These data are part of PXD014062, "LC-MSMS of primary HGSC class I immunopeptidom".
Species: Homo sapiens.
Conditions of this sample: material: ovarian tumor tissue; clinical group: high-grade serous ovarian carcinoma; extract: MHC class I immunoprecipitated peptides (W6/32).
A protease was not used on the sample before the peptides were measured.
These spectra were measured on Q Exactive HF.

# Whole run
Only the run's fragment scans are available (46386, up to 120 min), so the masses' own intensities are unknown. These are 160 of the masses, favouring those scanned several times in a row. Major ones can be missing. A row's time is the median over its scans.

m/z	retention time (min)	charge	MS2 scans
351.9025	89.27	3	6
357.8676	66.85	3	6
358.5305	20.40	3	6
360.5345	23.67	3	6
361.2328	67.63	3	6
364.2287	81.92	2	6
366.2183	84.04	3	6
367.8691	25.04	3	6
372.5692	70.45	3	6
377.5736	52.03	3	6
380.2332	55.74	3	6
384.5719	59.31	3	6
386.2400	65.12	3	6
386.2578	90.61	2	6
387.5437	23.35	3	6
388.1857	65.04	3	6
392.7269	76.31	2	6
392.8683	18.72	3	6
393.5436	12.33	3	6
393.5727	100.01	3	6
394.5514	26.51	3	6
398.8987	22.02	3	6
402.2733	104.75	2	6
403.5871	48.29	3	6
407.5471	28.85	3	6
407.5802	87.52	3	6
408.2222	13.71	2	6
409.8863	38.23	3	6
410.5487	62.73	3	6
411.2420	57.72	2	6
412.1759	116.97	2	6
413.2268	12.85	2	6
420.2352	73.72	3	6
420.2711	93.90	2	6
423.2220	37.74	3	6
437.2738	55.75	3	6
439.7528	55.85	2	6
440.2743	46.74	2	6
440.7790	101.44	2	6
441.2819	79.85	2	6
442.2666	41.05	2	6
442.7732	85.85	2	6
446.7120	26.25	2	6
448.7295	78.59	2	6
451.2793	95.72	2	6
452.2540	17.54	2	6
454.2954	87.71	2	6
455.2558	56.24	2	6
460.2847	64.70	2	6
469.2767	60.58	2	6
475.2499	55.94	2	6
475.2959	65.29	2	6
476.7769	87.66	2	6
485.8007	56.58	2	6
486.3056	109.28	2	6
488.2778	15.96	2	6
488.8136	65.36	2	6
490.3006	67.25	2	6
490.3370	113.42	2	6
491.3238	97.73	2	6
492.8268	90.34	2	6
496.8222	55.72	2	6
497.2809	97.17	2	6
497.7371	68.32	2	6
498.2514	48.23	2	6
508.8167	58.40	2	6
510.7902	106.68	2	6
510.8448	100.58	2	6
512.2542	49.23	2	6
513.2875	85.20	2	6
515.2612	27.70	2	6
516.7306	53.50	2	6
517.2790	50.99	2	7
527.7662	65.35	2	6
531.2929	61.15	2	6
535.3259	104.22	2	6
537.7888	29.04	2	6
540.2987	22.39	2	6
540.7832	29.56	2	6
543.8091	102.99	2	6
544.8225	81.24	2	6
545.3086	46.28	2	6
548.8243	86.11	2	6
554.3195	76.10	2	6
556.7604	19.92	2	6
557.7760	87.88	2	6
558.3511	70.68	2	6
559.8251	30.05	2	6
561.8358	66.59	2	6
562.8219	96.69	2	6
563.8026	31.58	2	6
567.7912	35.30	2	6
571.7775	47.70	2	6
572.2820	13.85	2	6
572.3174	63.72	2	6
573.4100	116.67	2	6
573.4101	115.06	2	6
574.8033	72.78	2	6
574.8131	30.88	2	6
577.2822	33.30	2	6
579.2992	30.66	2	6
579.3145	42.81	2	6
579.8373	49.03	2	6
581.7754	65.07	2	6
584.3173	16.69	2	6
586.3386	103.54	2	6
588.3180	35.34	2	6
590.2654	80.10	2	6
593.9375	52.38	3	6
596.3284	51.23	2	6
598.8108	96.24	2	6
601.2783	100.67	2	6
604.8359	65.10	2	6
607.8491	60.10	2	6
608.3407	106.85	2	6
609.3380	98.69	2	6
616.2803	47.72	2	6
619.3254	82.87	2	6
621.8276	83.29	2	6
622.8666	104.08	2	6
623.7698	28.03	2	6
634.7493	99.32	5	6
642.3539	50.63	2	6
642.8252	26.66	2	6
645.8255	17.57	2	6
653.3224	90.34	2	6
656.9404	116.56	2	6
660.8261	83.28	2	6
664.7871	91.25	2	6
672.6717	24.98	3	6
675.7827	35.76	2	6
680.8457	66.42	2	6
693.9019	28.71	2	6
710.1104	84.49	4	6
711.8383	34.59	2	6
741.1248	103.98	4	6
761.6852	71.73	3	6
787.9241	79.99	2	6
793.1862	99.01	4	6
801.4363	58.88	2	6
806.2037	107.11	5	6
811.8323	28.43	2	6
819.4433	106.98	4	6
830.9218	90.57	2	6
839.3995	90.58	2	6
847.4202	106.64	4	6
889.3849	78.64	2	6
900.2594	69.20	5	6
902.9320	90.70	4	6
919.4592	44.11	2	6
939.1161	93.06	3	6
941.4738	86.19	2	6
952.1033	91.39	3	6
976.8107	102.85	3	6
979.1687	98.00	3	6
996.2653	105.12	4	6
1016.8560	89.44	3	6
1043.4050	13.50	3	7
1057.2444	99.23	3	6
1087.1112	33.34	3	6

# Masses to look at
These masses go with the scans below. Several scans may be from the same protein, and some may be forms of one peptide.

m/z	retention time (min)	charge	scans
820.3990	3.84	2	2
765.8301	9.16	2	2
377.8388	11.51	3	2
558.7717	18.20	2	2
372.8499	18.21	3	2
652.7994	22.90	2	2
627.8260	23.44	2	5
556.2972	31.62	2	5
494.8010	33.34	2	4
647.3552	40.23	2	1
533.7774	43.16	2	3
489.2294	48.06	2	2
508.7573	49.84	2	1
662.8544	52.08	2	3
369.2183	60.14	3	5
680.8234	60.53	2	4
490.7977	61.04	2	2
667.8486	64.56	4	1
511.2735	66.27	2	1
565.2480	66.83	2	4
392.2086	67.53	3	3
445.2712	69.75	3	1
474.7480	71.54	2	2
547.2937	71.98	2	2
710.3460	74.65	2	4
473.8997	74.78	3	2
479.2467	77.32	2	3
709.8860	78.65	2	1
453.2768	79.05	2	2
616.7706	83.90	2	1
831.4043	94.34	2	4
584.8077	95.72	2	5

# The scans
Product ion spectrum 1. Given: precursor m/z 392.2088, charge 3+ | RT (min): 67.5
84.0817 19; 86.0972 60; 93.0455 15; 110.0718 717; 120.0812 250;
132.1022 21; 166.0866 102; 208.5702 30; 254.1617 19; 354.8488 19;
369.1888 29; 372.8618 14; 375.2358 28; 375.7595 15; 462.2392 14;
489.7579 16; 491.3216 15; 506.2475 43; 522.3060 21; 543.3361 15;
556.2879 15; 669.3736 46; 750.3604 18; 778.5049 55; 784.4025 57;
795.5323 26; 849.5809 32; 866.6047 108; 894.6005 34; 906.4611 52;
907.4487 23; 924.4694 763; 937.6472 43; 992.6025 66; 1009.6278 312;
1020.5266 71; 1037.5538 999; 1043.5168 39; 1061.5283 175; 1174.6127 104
Candidates:
1) HPRDFFSRL (confident, 99%)
Matched peaks: y1 = 132.1022, y3 = 375.2358, y4 = 522.3060, y5 = 669.3736, y6 = 784.4025, y8 = 1037.5538, b4 = 506.2475, b8 = 1043.5168, y7-NH3++ = 462.2392, y8-NH3 = 1020.5266, prec = 1174.6127, internal PR = 254.1617, internal PRD = 369.1888, internal PRDFFS = 750.3604, L/I immonium = 86.0972, H immonium = 110.0718, F immonium = 120.0812

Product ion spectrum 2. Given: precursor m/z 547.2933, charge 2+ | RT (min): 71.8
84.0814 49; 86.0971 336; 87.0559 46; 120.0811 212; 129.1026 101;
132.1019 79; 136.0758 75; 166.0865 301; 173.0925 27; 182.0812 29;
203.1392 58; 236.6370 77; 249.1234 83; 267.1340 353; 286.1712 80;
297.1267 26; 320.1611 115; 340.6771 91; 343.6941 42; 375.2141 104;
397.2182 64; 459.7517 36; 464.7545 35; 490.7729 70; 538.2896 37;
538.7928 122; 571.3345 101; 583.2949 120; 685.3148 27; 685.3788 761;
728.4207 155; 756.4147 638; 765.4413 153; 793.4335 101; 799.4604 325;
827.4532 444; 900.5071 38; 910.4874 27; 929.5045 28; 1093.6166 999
Candidates:
1) RAFPVNAATF (confident, 99%)
Matched peaks: y1 = 166.0865, y2 = 267.1340, b3 = 375.2141, b5 = 571.3345, b5++ = 286.1712, b6 = 685.3788, b7 = 756.4147, b8 = 827.4532, b9++ = 464.7545, y2-H2O = 249.1234, y3-H2O = 320.1611, b9-H2O = 910.4874, a7 = 728.4207, a8 = 799.4604, prec-H2O++ = 538.2896, internal AT = 173.0925, N immonium = 87.0559, F immonium = 120.0811

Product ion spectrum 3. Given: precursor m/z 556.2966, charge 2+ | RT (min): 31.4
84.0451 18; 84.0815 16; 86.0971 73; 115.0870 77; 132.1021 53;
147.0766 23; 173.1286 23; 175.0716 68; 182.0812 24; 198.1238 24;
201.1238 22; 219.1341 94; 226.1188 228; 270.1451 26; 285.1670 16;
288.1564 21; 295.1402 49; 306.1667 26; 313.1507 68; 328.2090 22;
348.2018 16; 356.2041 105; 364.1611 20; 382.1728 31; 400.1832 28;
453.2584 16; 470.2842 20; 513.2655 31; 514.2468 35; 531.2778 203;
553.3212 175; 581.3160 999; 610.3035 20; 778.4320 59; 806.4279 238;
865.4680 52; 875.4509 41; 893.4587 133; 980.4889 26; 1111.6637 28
Candidates:
1) RQAPQPQSSL (confident, 99%)
Matched peaks: y1 = 132.1021, y2 = 219.1341, y3 = 306.1667, y5 = 531.2778, b2 = 285.1670, b3 = 356.2041, b4 = 453.2584, b5 = 581.3160, b7 = 806.4279, b8 = 893.4587, b9 = 980.4889, y2-H2O = 201.1238, y3-H2O = 288.1564, y5-H2O = 513.2655, y5-NH3 = 514.2468, b8-H2O = 875.4509, a3 = 328.2090, a5 = 553.3212, a7 = 778.4320, a8 = 865.4680, internal SS-CO = 147.0766, internal SS = 175.0716, internal PQ-CO = 198.1238, internal PQ = 226.1188, internal PQS-H2O = 295.1402, internal PQS = 313.1507, internal PQSS = 400.1832, Q-NH3 immonium = 84.0451, L/I immonium = 86.0971

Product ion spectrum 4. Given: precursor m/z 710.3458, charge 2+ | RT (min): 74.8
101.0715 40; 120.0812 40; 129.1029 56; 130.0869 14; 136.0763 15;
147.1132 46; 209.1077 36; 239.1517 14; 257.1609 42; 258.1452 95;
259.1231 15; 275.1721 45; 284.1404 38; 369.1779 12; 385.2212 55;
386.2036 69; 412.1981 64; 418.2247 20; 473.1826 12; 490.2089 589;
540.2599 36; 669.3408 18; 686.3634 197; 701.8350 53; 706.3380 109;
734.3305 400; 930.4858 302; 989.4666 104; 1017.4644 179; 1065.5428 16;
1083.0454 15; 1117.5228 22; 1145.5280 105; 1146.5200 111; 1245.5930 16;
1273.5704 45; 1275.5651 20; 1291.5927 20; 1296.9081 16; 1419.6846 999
Candidates:
1) RSMDPFPWQQK (confident, 99%)
Matched peaks: y1 = 147.1132, y2 = 275.1721, y5 = 686.3634, y7 = 930.4858, b4 = 490.2089, b6 = 734.3305, b8 = 1017.4644, b9 = 1145.5280, b10 = 1273.5704, y1-H2O = 129.1029, y1-NH3 = 130.0869, y2-H2O = 257.1609, y2-NH3 = 258.1452, y3-H2O = 385.2212, y3-NH3 = 386.2036, y5-NH3 = 669.3408, b4-NH3 = 473.1826, a6 = 706.3380, a8 = 989.4666, a9 = 1117.5228, a10 = 1245.5930, prec-NH3++ = 701.8350, prec = 1419.6846, internal PW = 284.1404, internal PWQ = 412.1981, internal PWQQ = 540.2599, Q immonium = 101.0715, F immonium = 120.0812

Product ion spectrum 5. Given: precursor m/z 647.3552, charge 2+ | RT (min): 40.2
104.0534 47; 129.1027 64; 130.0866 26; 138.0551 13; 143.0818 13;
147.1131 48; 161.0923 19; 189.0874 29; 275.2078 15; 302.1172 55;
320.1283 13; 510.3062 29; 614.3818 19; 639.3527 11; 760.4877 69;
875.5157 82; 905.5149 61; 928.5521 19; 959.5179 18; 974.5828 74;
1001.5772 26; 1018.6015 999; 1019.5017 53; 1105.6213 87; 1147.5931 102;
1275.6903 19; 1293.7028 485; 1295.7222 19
Candidates:
1) STMVDVRVMKK (confident, 99%)
Matched peaks: y1 = 147.1131, y2 = 275.2078, y6 = 760.4877, y7 = 875.5157, y8 = 974.5828, y9 = 1105.6213, b2 = 189.0874, b3 = 320.1283, b9 = 1019.5017, b10 = 1147.5931, y1-H2O = 129.1027, y1-NH3 = 130.0866, b3-H2O = 302.1172, a2 = 161.0923, prec = 1293.7028, M immonium = 104.0534

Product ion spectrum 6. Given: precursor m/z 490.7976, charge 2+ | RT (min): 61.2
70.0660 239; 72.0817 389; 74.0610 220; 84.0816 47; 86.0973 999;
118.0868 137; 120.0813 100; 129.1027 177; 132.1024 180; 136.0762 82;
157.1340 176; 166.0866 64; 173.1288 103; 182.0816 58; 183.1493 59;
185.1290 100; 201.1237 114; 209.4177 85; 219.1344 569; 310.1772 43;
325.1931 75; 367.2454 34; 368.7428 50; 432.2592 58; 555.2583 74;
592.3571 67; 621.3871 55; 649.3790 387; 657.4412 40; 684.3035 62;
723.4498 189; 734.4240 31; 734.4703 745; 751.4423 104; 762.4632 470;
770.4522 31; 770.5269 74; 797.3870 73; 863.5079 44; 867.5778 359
Candidates:
1) LPRPQGITV (confident, 99%)
Matched peaks: y1 = 118.0868, y2 = 219.1344, y7 = 770.4522, b3 = 367.2454, b5 = 592.3571, b6 = 649.3790, b6++ = 325.1931, b7 = 762.4632, b8 = 863.5079, b8++ = 432.2592, y2-H2O = 201.1237, a2 = 183.1493, a6 = 621.3871, a7 = 734.4703, P immonium = 70.0660, V immonium = 72.0817, T immonium = 74.0610, L/I immonium = 86.0973

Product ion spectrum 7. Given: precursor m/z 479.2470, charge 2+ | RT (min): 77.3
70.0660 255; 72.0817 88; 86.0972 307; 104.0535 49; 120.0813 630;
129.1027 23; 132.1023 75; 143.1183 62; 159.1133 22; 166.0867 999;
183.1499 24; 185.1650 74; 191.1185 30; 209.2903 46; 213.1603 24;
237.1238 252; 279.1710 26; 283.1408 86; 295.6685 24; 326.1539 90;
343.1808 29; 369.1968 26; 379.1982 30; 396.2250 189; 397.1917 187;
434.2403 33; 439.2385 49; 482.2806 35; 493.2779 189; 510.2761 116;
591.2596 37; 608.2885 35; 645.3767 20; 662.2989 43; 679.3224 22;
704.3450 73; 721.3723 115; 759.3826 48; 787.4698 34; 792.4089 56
Candidates:
1) IPANPPMAF (confident, 99%)
Matched peaks: y1 = 166.0867, y2 = 237.1238, b4 = 396.2250, b5 = 493.2779, b7 = 721.3723, b8 = 792.4089, b4-NH3 = 379.1982, b7-NH3 = 704.3450, a2 = 183.1499, internal PAN = 283.1408, internal PPM = 326.1539, internal PPMA = 397.1917, internal PANPPM = 608.2885, P immonium = 70.0660, L/I immonium = 86.0972, M immonium = 104.0535, F immonium = 120.0813

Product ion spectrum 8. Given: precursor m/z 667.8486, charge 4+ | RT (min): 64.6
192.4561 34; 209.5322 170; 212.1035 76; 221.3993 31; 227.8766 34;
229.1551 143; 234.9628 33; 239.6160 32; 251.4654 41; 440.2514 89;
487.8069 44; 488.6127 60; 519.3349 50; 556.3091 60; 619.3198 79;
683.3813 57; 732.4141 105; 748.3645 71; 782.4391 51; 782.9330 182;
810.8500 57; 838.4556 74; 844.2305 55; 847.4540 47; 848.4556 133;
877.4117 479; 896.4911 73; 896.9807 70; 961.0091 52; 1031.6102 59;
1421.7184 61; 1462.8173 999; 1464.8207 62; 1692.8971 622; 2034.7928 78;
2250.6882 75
Candidates:
1) RSFEVEEVETPNSTPPRRVQTPL (probable, 90%)
Matched peaks: y2 = 229.1551, y12++ = 683.3813, y13 = 1462.8173, y14++ = 782.4391, y15 = 1692.8971, y16++ = 896.4911, y17++ = 961.0091, b5 = 619.3198, b6 = 748.3645, b7 = 877.4117, y4-H2O = 440.2514, y15-NH3++ = 838.4556, internal PN = 212.1035

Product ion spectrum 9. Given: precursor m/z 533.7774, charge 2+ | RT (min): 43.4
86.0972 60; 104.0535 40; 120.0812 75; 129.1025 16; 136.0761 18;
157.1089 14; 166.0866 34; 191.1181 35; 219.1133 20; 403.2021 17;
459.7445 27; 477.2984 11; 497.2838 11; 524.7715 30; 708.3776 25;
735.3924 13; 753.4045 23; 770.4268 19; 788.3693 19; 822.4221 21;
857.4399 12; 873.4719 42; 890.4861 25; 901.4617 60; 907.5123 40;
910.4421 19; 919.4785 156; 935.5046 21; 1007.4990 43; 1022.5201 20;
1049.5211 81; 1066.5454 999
Candidates:
1) RPPPAPPGMF (possible, 50%)
2) FPLSWRNF (unlikely, 10%)
Matched peaks under the best match: y1 = 166.0866, y9 = 910.4421, b8 = 770.4268, b9 = 901.4617, b8-NH3 = 753.4045, a9 = 873.4719, prec-H2O++ = 524.7715, prec = 1066.5454, M immonium = 104.0535, F immonium = 120.0812

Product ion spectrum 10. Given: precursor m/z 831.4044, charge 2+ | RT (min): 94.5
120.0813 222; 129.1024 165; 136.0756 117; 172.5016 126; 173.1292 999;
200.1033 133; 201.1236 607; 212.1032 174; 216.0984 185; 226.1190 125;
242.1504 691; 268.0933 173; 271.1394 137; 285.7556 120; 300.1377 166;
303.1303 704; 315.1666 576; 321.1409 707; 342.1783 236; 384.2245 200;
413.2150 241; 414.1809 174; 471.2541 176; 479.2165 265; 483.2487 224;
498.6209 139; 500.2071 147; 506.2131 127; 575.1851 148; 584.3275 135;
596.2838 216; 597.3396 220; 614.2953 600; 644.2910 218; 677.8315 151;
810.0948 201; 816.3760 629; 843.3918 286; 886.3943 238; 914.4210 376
Candidates:
1) SINPAMMAAAQAALQSS (probable, 90%)
Matched peaks: y3 = 321.1409, b2 = 201.1236, b3 = 315.1666, b6 = 614.2953, b8 = 816.3760, y3-H2O = 303.1303, b6-H2O = 596.2838, a2 = 173.1292, internal AQ = 200.1033, internal NP = 212.1032, internal QS = 216.0984, internal LQ = 242.1504, internal AAQ = 271.1394, internal PAM = 300.1377, internal AAAQ = 342.1783, internal QAAL = 384.2245, internal NPAM = 414.1809

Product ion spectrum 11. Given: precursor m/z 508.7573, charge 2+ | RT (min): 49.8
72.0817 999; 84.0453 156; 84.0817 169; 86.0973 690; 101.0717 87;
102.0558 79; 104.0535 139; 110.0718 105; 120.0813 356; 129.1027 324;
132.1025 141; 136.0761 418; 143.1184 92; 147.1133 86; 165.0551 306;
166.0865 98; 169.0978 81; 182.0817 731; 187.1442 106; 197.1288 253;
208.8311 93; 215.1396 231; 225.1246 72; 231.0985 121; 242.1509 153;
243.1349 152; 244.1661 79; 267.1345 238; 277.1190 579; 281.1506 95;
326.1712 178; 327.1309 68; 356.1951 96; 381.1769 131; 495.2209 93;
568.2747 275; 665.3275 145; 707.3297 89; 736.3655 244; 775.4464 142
Candidates:
1) IQNPDPAVY (confident, 99%)
Matched peaks: y1 = 182.0817, y2 = 281.1506, b2 = 242.1509, b3 = 356.1951, b5 = 568.2747, b6 = 665.3275, b7 = 736.3655, b2-NH3 = 225.1246, internal PA = 169.0978, internal NPD = 327.1309, internal PDPA = 381.1769, V immonium = 72.0817, Q-NH3 immonium = 84.0453, L/I immonium = 86.0973, Q immonium = 101.0717, Y immonium = 136.0761

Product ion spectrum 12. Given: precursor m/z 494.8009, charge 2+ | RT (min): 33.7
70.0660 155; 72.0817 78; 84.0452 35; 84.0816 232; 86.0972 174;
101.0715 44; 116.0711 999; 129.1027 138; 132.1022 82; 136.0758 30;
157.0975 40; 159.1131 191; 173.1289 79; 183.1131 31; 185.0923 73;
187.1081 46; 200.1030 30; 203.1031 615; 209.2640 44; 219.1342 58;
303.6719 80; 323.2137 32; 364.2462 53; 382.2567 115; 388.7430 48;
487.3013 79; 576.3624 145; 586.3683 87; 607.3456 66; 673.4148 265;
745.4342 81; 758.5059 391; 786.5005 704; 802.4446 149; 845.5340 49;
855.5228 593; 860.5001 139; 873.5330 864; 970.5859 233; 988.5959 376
Candidates:
1) KPRPPPLSP (confident, 99%)
Matched peaks: y1 = 116.0711, y2 = 203.1031, y6 = 607.3456, y8 = 860.5001, b3 = 382.2567, b5 = 576.3624, b6 = 673.4148, b7 = 786.5005, b8 = 873.5330, y2-H2O = 185.0923, y7-H2O = 745.4342, b3-H2O = 364.2462, b8-H2O = 855.5228, a7 = 758.5059, a8 = 845.5340, prec = 988.5959, P immonium = 70.0660, K-NH3 immonium = 84.0816, L/I immonium = 86.0972

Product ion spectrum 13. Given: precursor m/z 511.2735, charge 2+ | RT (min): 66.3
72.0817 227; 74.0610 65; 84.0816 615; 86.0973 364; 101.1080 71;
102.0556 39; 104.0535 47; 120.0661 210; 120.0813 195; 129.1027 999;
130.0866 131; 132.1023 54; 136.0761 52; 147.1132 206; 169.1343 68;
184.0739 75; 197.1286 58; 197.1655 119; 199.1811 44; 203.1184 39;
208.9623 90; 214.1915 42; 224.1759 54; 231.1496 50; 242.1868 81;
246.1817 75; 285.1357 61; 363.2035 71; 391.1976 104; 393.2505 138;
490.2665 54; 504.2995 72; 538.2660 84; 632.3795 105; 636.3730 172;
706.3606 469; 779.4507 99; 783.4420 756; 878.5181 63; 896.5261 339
Candidates:
1) KIFEGMPVT (probable, 90%)
Matched peaks: y1 = 120.0661, b2 = 242.1868, b6 = 706.3606, y1-H2O = 102.0556, b2-H2O = 224.1759, a1 = 101.1080, a2 = 214.1915, V immonium = 72.0817, T immonium = 74.0610, K-NH3 immonium = 84.0816, L/I immonium = 86.0973, M immonium = 104.0535, F immonium = 120.0813

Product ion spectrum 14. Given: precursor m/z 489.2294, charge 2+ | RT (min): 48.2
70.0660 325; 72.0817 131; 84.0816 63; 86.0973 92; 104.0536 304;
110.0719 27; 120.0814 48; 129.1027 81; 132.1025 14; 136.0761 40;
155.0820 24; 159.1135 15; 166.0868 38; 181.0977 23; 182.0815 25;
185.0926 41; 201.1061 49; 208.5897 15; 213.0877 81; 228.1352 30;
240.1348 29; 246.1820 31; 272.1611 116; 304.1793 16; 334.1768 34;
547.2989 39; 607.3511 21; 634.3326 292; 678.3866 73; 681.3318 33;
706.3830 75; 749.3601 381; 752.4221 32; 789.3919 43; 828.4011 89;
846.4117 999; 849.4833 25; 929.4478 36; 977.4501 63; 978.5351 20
Candidates:
1) MPDSGRPAF (confident, 99%)
Matched peaks: y1 = 166.0868, y3 = 334.1768, y5 = 547.2989, y6 = 634.3326, y7 = 749.3601, y8 = 846.4117, y8-H2O = 828.4011, a2 = 201.1061, prec = 977.4501, internal PD-CO = 185.0926, internal PD = 213.0877, P immonium = 70.0660, M immonium = 104.0536, F immonium = 120.0814

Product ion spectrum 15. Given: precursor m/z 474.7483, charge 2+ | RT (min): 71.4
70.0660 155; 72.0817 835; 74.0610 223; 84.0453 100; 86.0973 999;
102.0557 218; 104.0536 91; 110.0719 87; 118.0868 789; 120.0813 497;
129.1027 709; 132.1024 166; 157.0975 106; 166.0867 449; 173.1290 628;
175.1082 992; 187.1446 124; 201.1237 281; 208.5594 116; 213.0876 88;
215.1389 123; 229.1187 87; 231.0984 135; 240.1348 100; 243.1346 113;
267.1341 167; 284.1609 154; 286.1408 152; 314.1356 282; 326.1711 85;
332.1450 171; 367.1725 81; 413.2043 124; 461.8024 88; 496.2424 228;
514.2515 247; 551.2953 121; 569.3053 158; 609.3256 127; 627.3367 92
Candidates:
1) SLTETIEGV (probable, 90%)
Matched peaks: y1 = 118.0868, y2 = 175.1082, b2 = 201.1237, y2-H2O = 157.0975, y3-H2O = 286.1408, b3-H2O = 284.1609, b4-H2O = 413.2043, b5-H2O = 514.2515, b6-H2O = 627.3367, a2 = 173.1290, internal LT-CO = 187.1446, internal TE-H2O = 213.0876, internal LT = 215.1389, internal TE = 231.0984, internal IE = 243.1346, internal TET-H2O = 314.1356, internal TET = 332.1450, V immonium = 72.0817, T immonium = 74.0610, E-H2O immonium = 84.0453, L/I immonium = 86.0973, E immonium = 102.0557

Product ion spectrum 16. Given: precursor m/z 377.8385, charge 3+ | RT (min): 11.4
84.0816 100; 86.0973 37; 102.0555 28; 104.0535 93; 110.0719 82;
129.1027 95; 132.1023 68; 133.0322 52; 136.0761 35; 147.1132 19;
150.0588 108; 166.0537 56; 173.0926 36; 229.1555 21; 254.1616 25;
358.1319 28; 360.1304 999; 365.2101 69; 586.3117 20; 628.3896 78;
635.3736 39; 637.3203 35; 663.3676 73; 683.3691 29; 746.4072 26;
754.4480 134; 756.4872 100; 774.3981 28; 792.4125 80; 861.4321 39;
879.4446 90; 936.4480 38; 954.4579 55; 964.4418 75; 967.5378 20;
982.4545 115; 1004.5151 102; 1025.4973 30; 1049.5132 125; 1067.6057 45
Candidates:
1) RPSKGHESCM (confident, 99%)
Matched peaks: y1 = 150.0588, b2 = 254.1616, b6 = 663.3676, b7 = 792.4125, b8 = 879.4446, b9 = 982.4545, b7-H2O = 774.3981, b8-H2O = 861.4321, b9-H2O = 964.4418, a6 = 635.3736, a9 = 954.4579, K-NH3 immonium = 84.0816, E immonium = 102.0555, M immonium = 104.0535, H immonium = 110.0719

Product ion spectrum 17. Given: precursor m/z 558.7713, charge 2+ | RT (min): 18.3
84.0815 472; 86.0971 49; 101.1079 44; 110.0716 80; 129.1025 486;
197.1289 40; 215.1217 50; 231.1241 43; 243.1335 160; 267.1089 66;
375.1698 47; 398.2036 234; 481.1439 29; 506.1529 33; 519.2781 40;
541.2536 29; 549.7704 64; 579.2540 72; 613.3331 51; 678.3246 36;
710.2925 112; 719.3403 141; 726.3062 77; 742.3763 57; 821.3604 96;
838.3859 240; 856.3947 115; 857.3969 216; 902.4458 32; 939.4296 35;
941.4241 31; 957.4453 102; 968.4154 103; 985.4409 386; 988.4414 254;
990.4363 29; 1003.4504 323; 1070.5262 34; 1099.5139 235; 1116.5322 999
Candidates:
1) KMDESKHEI (confident, 99%)
Matched peaks: y3 = 398.2036, y5 = 613.3331, y6 = 742.3763, y7 = 857.3969, y8 = 988.4414, b3 = 375.1698, b6 = 719.3403, b7 = 856.3947, b8 = 985.4409, y2-H2O = 243.1335, b7-H2O = 838.3859, b8-NH3 = 968.4154, a1 = 101.1079, a8 = 957.4453, prec-H2O++ = 549.7704, prec = 1116.5322, K-NH3 immonium = 84.0815, L/I immonium = 86.0971, H immonium = 110.0716

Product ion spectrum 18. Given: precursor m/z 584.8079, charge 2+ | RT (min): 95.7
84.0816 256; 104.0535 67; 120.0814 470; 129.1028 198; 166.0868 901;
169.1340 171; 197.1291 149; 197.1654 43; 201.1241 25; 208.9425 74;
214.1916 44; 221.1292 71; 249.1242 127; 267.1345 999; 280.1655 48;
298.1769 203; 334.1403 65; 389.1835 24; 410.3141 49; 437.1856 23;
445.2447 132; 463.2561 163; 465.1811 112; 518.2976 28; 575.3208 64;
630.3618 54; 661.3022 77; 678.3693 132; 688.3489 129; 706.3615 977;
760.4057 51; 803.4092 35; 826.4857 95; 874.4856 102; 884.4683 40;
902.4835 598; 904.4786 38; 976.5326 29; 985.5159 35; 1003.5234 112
Candidates:
1) KIFEGMPVTF (confident, 99%)
Matched peaks: y1 = 166.0868, y2 = 267.1345, y4 = 463.2561, b4 = 518.2976, b5 = 575.3208, b6 = 706.3615, b7 = 803.4092, b8 = 902.4835, b9 = 1003.5234, y2-H2O = 249.1242, y4-H2O = 445.2447, b6-H2O = 688.3489, b8-H2O = 884.4683, b9-H2O = 985.5159, a2 = 214.1916, a6 = 678.3693, a8 = 874.4856, internal PV-CO = 169.1340, internal PV = 197.1291, internal VT = 201.1241, internal PVT-H2O = 280.1655, internal PVT = 298.1769, internal FEG = 334.1403, internal FEGM = 465.1811, K-NH3 immonium = 84.0816, M immonium = 104.0535, F immonium = 120.0814

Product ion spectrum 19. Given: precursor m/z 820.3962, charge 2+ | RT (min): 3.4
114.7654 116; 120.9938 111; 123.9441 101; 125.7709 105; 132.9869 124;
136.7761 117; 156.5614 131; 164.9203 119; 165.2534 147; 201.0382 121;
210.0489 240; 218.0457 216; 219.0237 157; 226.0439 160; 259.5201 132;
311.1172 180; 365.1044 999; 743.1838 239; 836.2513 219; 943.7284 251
Candidates: unidentified

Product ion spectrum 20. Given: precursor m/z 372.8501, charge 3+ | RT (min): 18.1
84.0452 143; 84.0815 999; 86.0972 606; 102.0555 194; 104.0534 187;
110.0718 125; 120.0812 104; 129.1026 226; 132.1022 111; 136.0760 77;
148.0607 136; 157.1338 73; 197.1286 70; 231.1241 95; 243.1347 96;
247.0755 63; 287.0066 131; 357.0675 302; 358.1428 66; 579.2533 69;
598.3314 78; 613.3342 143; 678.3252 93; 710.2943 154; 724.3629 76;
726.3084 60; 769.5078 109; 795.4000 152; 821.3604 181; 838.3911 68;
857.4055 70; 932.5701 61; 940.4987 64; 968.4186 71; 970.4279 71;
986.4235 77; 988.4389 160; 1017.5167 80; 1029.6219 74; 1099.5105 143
Same neutral mass as scan 17, in a different charge state and at about the same time. Shared peaks include that scan's y5, y7 and y8.
Candidates:
1) KMDESKHEI (confident, 99%)
Matched peaks: y1 = 132.1022, y5 = 613.3342, y7 = 857.4055, y8 = 988.4389, y2-H2O = 243.1347, y6-H2O = 724.3629, y8-H2O = 970.4279, b3-NH3 = 358.1428, b7-H2O = 838.3911, b8-NH3 = 968.4186, E-H2O immonium = 84.0452, K-NH3 immonium = 84.0815, L/I immonium = 86.0972, E immonium = 102.0555, M immonium = 104.0534, H immonium = 110.0718

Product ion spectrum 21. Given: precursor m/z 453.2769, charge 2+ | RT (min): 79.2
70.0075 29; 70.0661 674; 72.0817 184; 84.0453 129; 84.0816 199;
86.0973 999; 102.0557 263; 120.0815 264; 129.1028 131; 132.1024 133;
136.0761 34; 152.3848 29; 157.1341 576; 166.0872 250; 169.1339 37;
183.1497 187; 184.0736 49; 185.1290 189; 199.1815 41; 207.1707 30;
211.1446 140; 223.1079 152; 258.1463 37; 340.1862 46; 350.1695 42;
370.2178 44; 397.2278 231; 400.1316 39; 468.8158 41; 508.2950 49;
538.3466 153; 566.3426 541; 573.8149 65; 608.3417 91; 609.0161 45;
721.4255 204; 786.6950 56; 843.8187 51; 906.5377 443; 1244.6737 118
Candidates:
1) ALIKSGLGF (probable, 95%)
Matched peaks: y1 = 166.0872, y2 = 223.1079, y6 = 608.3417, y7 = 721.4255, b2 = 185.1290, a2 = 157.1341, internal SGL = 258.1463, K-NH3 immonium = 84.0816, L/I immonium = 86.0973, F immonium = 120.0815

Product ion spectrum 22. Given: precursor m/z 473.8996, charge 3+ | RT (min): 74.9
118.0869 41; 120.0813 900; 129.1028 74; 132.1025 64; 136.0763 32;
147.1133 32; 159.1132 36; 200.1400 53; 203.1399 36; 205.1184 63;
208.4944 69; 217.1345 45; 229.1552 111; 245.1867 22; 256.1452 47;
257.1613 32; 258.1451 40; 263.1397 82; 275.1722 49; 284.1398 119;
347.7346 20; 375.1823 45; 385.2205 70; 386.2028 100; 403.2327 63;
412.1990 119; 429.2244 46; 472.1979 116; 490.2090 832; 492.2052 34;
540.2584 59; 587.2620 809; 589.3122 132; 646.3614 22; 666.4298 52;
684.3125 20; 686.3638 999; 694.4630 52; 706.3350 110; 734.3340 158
Same neutral mass as scan 4, in a different charge state and at about the same time. The peaks in common include scan 4's b4, b6, y1, y2 and y5.
Candidates:
1) RSMDPFPWQQK (confident, 99%)
Matched peaks: y1 = 147.1133, y2 = 275.1722, y3 = 403.2327, y4 = 589.3122, y5 = 686.3638, b3 = 375.1823, b4 = 490.2090, b5 = 587.2620, b6 = 734.3340, y1-H2O = 129.1028, y2-H2O = 257.1613, y2-NH3 = 258.1451, y3-H2O = 385.2205, y3-NH3 = 386.2028, b4-H2O = 472.1979, a6 = 706.3350, internal PW-CO = 256.1452, internal PW = 284.1398, internal PWQ = 412.1990, internal PWQQ = 540.2584, F immonium = 120.0813

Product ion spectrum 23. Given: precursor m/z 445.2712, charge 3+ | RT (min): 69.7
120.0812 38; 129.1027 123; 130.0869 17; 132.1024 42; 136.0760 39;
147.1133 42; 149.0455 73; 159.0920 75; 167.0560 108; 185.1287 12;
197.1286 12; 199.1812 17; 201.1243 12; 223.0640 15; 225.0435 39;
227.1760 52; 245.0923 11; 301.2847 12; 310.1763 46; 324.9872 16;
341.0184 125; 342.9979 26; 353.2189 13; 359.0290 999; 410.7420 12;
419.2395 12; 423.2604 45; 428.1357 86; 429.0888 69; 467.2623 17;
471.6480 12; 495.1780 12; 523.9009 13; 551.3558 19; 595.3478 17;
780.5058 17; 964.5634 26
Candidates:
1) KQINLWKIYK (probable, 90%)
Matched peaks: y1 = 147.1133, y2 = 310.1763, y3 = 423.2604, y4 = 551.3558, y7 = 964.5634, y1-H2O = 129.1027, y1-NH3 = 130.0869, b3-NH3 = 353.2189, b4-NH3 = 467.2623, Y immonium = 136.0760, W immonium = 159.0920

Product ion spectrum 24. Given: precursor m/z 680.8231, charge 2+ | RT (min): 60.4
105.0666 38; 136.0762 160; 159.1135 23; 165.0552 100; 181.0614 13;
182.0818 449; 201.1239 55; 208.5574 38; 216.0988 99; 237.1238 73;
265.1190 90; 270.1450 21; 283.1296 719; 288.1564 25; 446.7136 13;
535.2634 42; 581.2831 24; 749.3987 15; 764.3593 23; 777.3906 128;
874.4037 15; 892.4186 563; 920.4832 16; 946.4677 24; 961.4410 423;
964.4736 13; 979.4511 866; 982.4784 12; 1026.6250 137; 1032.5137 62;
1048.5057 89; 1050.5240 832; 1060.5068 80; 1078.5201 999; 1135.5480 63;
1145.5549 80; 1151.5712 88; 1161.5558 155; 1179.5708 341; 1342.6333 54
Candidates:
1) SQYRLEDSVTY (confident, 99%)
Matched peaks: y1 = 182.0818, y2 = 283.1296, y8 = 982.4784, y9 = 1145.5549, b2 = 216.0988, b4 = 535.2634, b6 = 777.3906, b7 = 892.4186, b7++ = 446.7136, b8 = 979.4511, b9 = 1078.5201, b10 = 1179.5708, y2-H2O = 265.1190, y8-H2O = 964.4736, b7-H2O = 874.4037, b8-H2O = 961.4410, b9-H2O = 1060.5068, b10-H2O = 1161.5558, b10-H2O++ = 581.2831, a6 = 749.3987, a9 = 1050.5240, a10 = 1151.5712, internal VT = 201.1239, internal SVT-H2O = 270.1450, internal SVT = 288.1564, Y immonium = 136.0762

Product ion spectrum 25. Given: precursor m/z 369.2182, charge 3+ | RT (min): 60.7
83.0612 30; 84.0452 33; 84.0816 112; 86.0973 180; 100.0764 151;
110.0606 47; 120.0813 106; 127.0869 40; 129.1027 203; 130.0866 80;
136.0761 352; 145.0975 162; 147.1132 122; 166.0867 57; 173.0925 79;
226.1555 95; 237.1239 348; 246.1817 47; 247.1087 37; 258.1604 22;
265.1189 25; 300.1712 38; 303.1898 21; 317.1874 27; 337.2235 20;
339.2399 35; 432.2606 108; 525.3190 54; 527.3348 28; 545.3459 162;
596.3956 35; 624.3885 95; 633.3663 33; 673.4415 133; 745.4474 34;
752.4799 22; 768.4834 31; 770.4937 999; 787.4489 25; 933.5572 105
Candidates:
1) ATYPKIWVK (confident, 99%)
Matched peaks: y1 = 147.1132, y2 = 246.1817, y3 = 432.2606, y4 = 545.3459, y5 = 673.4415, y5++ = 337.2235, y6 = 770.4937, y7 = 933.5572, b2 = 173.0925, y1-H2O = 129.1027, y1-NH3 = 130.0866, y4-H2O = 527.3348, a2 = 145.0975, internal PK = 226.1555, internal TY-CO = 237.1239, internal TY-H2O = 247.1087, internal TY = 265.1189, internal IW = 300.1712, internal PKI = 339.2399, internal PKIW = 525.3190, internal PKIWV = 624.3885, K-NH3 immonium = 84.0816, L/I immonium = 86.0973, Y immonium = 136.0761

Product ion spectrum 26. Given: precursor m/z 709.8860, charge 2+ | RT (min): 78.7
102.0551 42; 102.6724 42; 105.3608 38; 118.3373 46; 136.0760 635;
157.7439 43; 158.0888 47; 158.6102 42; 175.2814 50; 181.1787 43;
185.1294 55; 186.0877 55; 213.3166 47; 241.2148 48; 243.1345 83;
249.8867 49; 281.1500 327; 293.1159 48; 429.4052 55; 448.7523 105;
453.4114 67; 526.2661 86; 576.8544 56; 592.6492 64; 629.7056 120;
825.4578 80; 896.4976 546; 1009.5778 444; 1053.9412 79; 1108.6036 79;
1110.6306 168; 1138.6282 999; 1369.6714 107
Candidates:
1) RLLQEGQALEYV (probable, 90%)
Matched peaks: y2 = 281.1500, b7 = 825.4578, b8 = 896.4976, b8++ = 448.7523, b9 = 1009.5778, b10 = 1138.6282, a10 = 1110.6306, internal AL = 185.1294, internal GQ = 186.0877, internal LE = 243.1345, internal EY = 293.1159, E immonium = 102.0551, Y immonium = 136.0760

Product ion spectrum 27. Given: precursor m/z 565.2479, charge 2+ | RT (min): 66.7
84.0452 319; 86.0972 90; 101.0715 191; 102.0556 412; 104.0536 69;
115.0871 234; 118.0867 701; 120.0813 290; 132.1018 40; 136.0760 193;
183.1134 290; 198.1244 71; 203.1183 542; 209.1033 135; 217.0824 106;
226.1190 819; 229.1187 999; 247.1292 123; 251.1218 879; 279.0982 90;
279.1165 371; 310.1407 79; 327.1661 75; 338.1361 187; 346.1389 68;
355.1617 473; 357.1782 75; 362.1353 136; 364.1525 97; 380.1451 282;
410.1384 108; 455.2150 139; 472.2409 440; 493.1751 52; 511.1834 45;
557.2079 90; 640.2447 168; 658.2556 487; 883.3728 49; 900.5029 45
Candidates:
1) FMYDTPQEV (confident, 99%)
Matched peaks: y1 = 118.0867, y2 = 247.1292, y4 = 472.2409, b2 = 279.1165, b4 = 557.2079, b5 = 658.2556, b7 = 883.3728, y2-H2O = 229.1187, y3-H2O = 357.1782, y4-NH3 = 455.2150, b5-H2O = 640.2447, a2 = 251.1218, internal PQ-CO = 198.1244, internal DT = 217.0824, internal PQ = 226.1190, internal YD = 279.0982, internal TPQ = 327.1661, internal PQE = 355.1617, internal YDT-H2O = 362.1353, internal YDT = 380.1451, internal MYD = 410.1384, internal MYDT = 511.1834, E-H2O immonium = 84.0452, Q immonium = 101.0715, E immonium = 102.0556, M immonium = 104.0536, F immonium = 120.0813, Y immonium = 136.0760

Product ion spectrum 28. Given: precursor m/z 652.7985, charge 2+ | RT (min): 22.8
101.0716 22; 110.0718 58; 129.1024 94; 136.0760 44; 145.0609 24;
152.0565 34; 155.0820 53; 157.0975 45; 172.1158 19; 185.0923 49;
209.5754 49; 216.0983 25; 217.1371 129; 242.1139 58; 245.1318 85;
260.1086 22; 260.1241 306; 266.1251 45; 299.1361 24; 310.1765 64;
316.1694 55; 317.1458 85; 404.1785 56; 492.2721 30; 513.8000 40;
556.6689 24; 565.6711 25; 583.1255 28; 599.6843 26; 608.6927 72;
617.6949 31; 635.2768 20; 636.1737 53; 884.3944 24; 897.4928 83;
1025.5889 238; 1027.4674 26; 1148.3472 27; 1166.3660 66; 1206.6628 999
Candidates:
1) MLASQQNQSGPSG (probable, 90%)
Matched peaks: y3 = 260.1241, y4 = 317.1458, y5 = 404.1785, b2 = 245.1318, b3 = 316.1694, y2-H2O = 145.0609, y3-H2O = 242.1139, y4-H2O = 299.1361, b8-NH3 = 884.3944, b10-H2O = 1027.4674, a2 = 217.1371, Q immonium = 101.0716

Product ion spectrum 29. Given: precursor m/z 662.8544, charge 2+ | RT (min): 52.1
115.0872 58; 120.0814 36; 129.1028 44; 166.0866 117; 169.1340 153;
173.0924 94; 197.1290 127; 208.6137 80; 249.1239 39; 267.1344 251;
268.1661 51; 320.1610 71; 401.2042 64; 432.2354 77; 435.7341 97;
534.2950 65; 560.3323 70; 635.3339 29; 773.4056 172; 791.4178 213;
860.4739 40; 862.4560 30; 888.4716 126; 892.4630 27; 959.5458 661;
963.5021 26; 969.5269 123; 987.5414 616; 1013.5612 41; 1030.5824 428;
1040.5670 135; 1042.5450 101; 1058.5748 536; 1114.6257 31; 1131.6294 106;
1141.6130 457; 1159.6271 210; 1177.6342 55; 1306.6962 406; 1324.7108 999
Candidates:
1) RQFKSGSPVATF (confident, 99%)
Matched peaks: y1 = 166.0866, y2 = 267.1344, y5 = 534.2950, b3 = 432.2354, b4 = 560.3323, b7 = 791.4178, b8 = 888.4716, b9 = 987.5414, b10 = 1058.5748, b11 = 1159.6271, y2-H2O = 249.1239, y3-H2O = 320.1610, b7-H2O = 773.4056, b8-H2O++ = 435.7341, b9-H2O = 969.5269, b10-H2O = 1040.5670, b11-H2O = 1141.6130, a8 = 860.4739, a9 = 959.5458, a10 = 1030.5824, a11 = 1131.6294, prec = 1324.7108, internal PV-CO = 169.1340, internal AT = 173.0924, internal PV = 197.1290, internal PVA = 268.1661, F immonium = 120.0814

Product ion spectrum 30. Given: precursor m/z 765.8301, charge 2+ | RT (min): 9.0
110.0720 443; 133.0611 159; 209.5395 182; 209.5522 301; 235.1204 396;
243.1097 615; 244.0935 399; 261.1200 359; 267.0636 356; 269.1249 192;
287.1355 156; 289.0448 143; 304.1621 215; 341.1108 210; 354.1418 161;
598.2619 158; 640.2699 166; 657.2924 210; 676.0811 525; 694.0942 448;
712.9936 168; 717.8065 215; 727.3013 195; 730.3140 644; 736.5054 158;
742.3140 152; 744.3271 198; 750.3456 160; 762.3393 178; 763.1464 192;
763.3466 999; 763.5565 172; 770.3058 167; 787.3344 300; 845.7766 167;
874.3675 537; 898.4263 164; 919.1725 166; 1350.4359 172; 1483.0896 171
Candidates:
1) ASQQNQSGPSGNNQN (probable, 90%)
Matched peaks: y1 = 133.0611, y2 = 261.1200, y7 = 730.3140, y8 = 787.3344, y9 = 874.3675, b3 = 287.1355, b6 = 657.2924, b7 = 744.3271, y2-H2O = 243.1097, y2-NH3 = 244.0935, y8-NH3 = 770.3058, b3-H2O = 269.1249, b6-NH3 = 640.2699, b7-NH3 = 727.3013, internal PSGNNQ = 598.2619

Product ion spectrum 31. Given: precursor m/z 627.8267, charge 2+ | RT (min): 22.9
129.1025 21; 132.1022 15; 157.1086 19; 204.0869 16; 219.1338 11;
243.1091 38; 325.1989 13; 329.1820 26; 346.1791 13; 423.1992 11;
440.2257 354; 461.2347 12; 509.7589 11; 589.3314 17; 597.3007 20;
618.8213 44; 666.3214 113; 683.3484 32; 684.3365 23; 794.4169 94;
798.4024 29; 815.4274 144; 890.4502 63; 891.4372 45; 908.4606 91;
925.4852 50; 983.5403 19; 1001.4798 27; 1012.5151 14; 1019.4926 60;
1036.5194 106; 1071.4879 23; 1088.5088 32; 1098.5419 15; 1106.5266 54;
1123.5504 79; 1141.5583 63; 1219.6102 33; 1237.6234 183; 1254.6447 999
Candidates:
1) RPADPEKNQSL (confident, 99%)
Matched peaks: y1 = 132.1022, y2 = 219.1338, y4 = 461.2347, y5 = 589.3314, y7 = 815.4274, y10 = 1098.5419, b3 = 325.1989, b4 = 440.2257, b6 = 666.3214, b7 = 794.4169, b8 = 908.4606, b9 = 1036.5194, b10 = 1123.5504, y3-H2O = 329.1820, y7-NH3 = 798.4024, b4-NH3 = 423.1992, b8-H2O = 890.4502, b8-NH3 = 891.4372, b9-NH3 = 1019.4926, b9-H2O++ = 509.7589, b10-NH3 = 1106.5266, prec-H2O++ = 618.8213, prec = 1254.6447, internal NQ = 243.1091, internal PEKNQ = 597.3007, internal PEKNQS = 684.3365

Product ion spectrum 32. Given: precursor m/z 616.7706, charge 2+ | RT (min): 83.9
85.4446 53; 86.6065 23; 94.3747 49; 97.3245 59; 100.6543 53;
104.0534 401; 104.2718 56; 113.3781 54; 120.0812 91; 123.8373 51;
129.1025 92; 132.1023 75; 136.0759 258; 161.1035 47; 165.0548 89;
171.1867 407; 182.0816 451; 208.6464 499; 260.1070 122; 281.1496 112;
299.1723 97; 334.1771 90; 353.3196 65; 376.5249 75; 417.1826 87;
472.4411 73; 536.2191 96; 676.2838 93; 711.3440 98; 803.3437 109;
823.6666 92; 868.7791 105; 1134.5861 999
Candidates:
1) MQFEPSTMVY (probable, 90%)
Matched peaks: y1 = 182.0816, y2 = 281.1496, b2 = 260.1070, b4 = 536.2191, b7-H2O = 803.3437, internal PSTM = 417.1826, M immonium = 104.0534, F immonium = 120.0812, Y immonium = 136.0759

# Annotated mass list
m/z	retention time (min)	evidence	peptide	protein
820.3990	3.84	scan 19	unlabelled	-
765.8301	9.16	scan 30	ASQQNQSGPSGNNQN	TARDBP
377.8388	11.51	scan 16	RPSKGHESCM	CFB
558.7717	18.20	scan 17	KMDESKHEI	TLN1
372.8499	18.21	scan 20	KMDESKHEI	TLN1
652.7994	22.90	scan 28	MLASQQNQSGPSG	TARDBP
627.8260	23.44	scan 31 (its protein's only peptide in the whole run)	RPADPEKNQSL	NOL11 (rests on one peptide)
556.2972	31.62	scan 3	RQAPQPQSSL	GATAD2B
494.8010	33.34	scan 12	KPRPPPLSP	TRIP10
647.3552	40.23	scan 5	STMVDVRVMKK	ATRX
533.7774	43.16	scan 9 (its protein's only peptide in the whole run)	RPPPAPPGMF (only a guess)	CREG2, if the peptide is right (rests on one peptide)
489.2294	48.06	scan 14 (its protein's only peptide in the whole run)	MPDSGRPAF	CDK16 (rests on one peptide)
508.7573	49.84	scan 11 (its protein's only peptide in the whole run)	IQNPDPAVY	TRAC (or a close relative) (rests on one peptide)
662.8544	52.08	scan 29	RQFKSGSPVATF	GRWD1
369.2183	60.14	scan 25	ATYPKIWVK	CFB
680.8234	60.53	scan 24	SQYRLEDSVTY	CFB
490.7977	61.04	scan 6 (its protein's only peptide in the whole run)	LPRPQGITV	PROSER2 (rests on one peptide)
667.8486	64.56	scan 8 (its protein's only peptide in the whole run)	RSFEVEEVETPNSTPPRRVQTPL	SEPTIN9 (rests on one peptide)
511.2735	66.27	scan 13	KIFEGMPVT	PALLD
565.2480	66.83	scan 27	FMYDTPQEV	CFB
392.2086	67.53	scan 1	HPRDFFSRL	ARID5A
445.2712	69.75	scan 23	KQINLWKIYK	ARID5A
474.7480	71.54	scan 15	SLTETIEGV	CFB
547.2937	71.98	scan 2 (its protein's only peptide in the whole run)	RAFPVNAATF	SLC25A29 (rests on one peptide)
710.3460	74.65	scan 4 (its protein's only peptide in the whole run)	RSMDPFPWQQK	LIMK2 (rests on one peptide)
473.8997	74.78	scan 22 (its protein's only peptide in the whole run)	RSMDPFPWQQK	LIMK2 (rests on one peptide)
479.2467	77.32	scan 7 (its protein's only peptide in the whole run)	IPANPPMAF	MBNL3 (rests on one peptide)
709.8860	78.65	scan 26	RLLQEGQALEYV	CFB
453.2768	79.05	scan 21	ALIKSGLGF	ICE1
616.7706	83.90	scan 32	MQFEPSTMVY	TLN1
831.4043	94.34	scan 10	SINPAMMAAAQAALQSS	TARDBP
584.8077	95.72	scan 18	KIFEGMPVTF	PALLD

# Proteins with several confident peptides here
- Scans 1 and 23: 2 peptides of AT-rich interactive domain-containing protein 5A (ARID5A, Q03989). These scans cover residues 85-94 and 358-366 of its 594 residues.
- Scans 10, 28 and 30: 3 peptides of TAR DNA-binding protein 43 (TARDBP, Q13148). These scans cover residues 317-333 and 339-355 of its 414 residues.
- Scans 13 and 18: 2 peptides of Palladin (PALLD, Q8WX93). These scans cover residues 1011-1020 of its 1383 residues.
- Scans 15, 16, 24, 25, 26 and 27: 6 peptides of Complement factor B (CFB, P00751). These scans cover residues 50-61, 179-189, 222-230, 237-245, 315-323 and 503-512 of its 764 residues.
- Scans 17, 20 and 32: 2 peptides of Talin-1 (TLN1, Q9Y490). These scans cover residues 17-26 and 535-543 of its 2541 residues.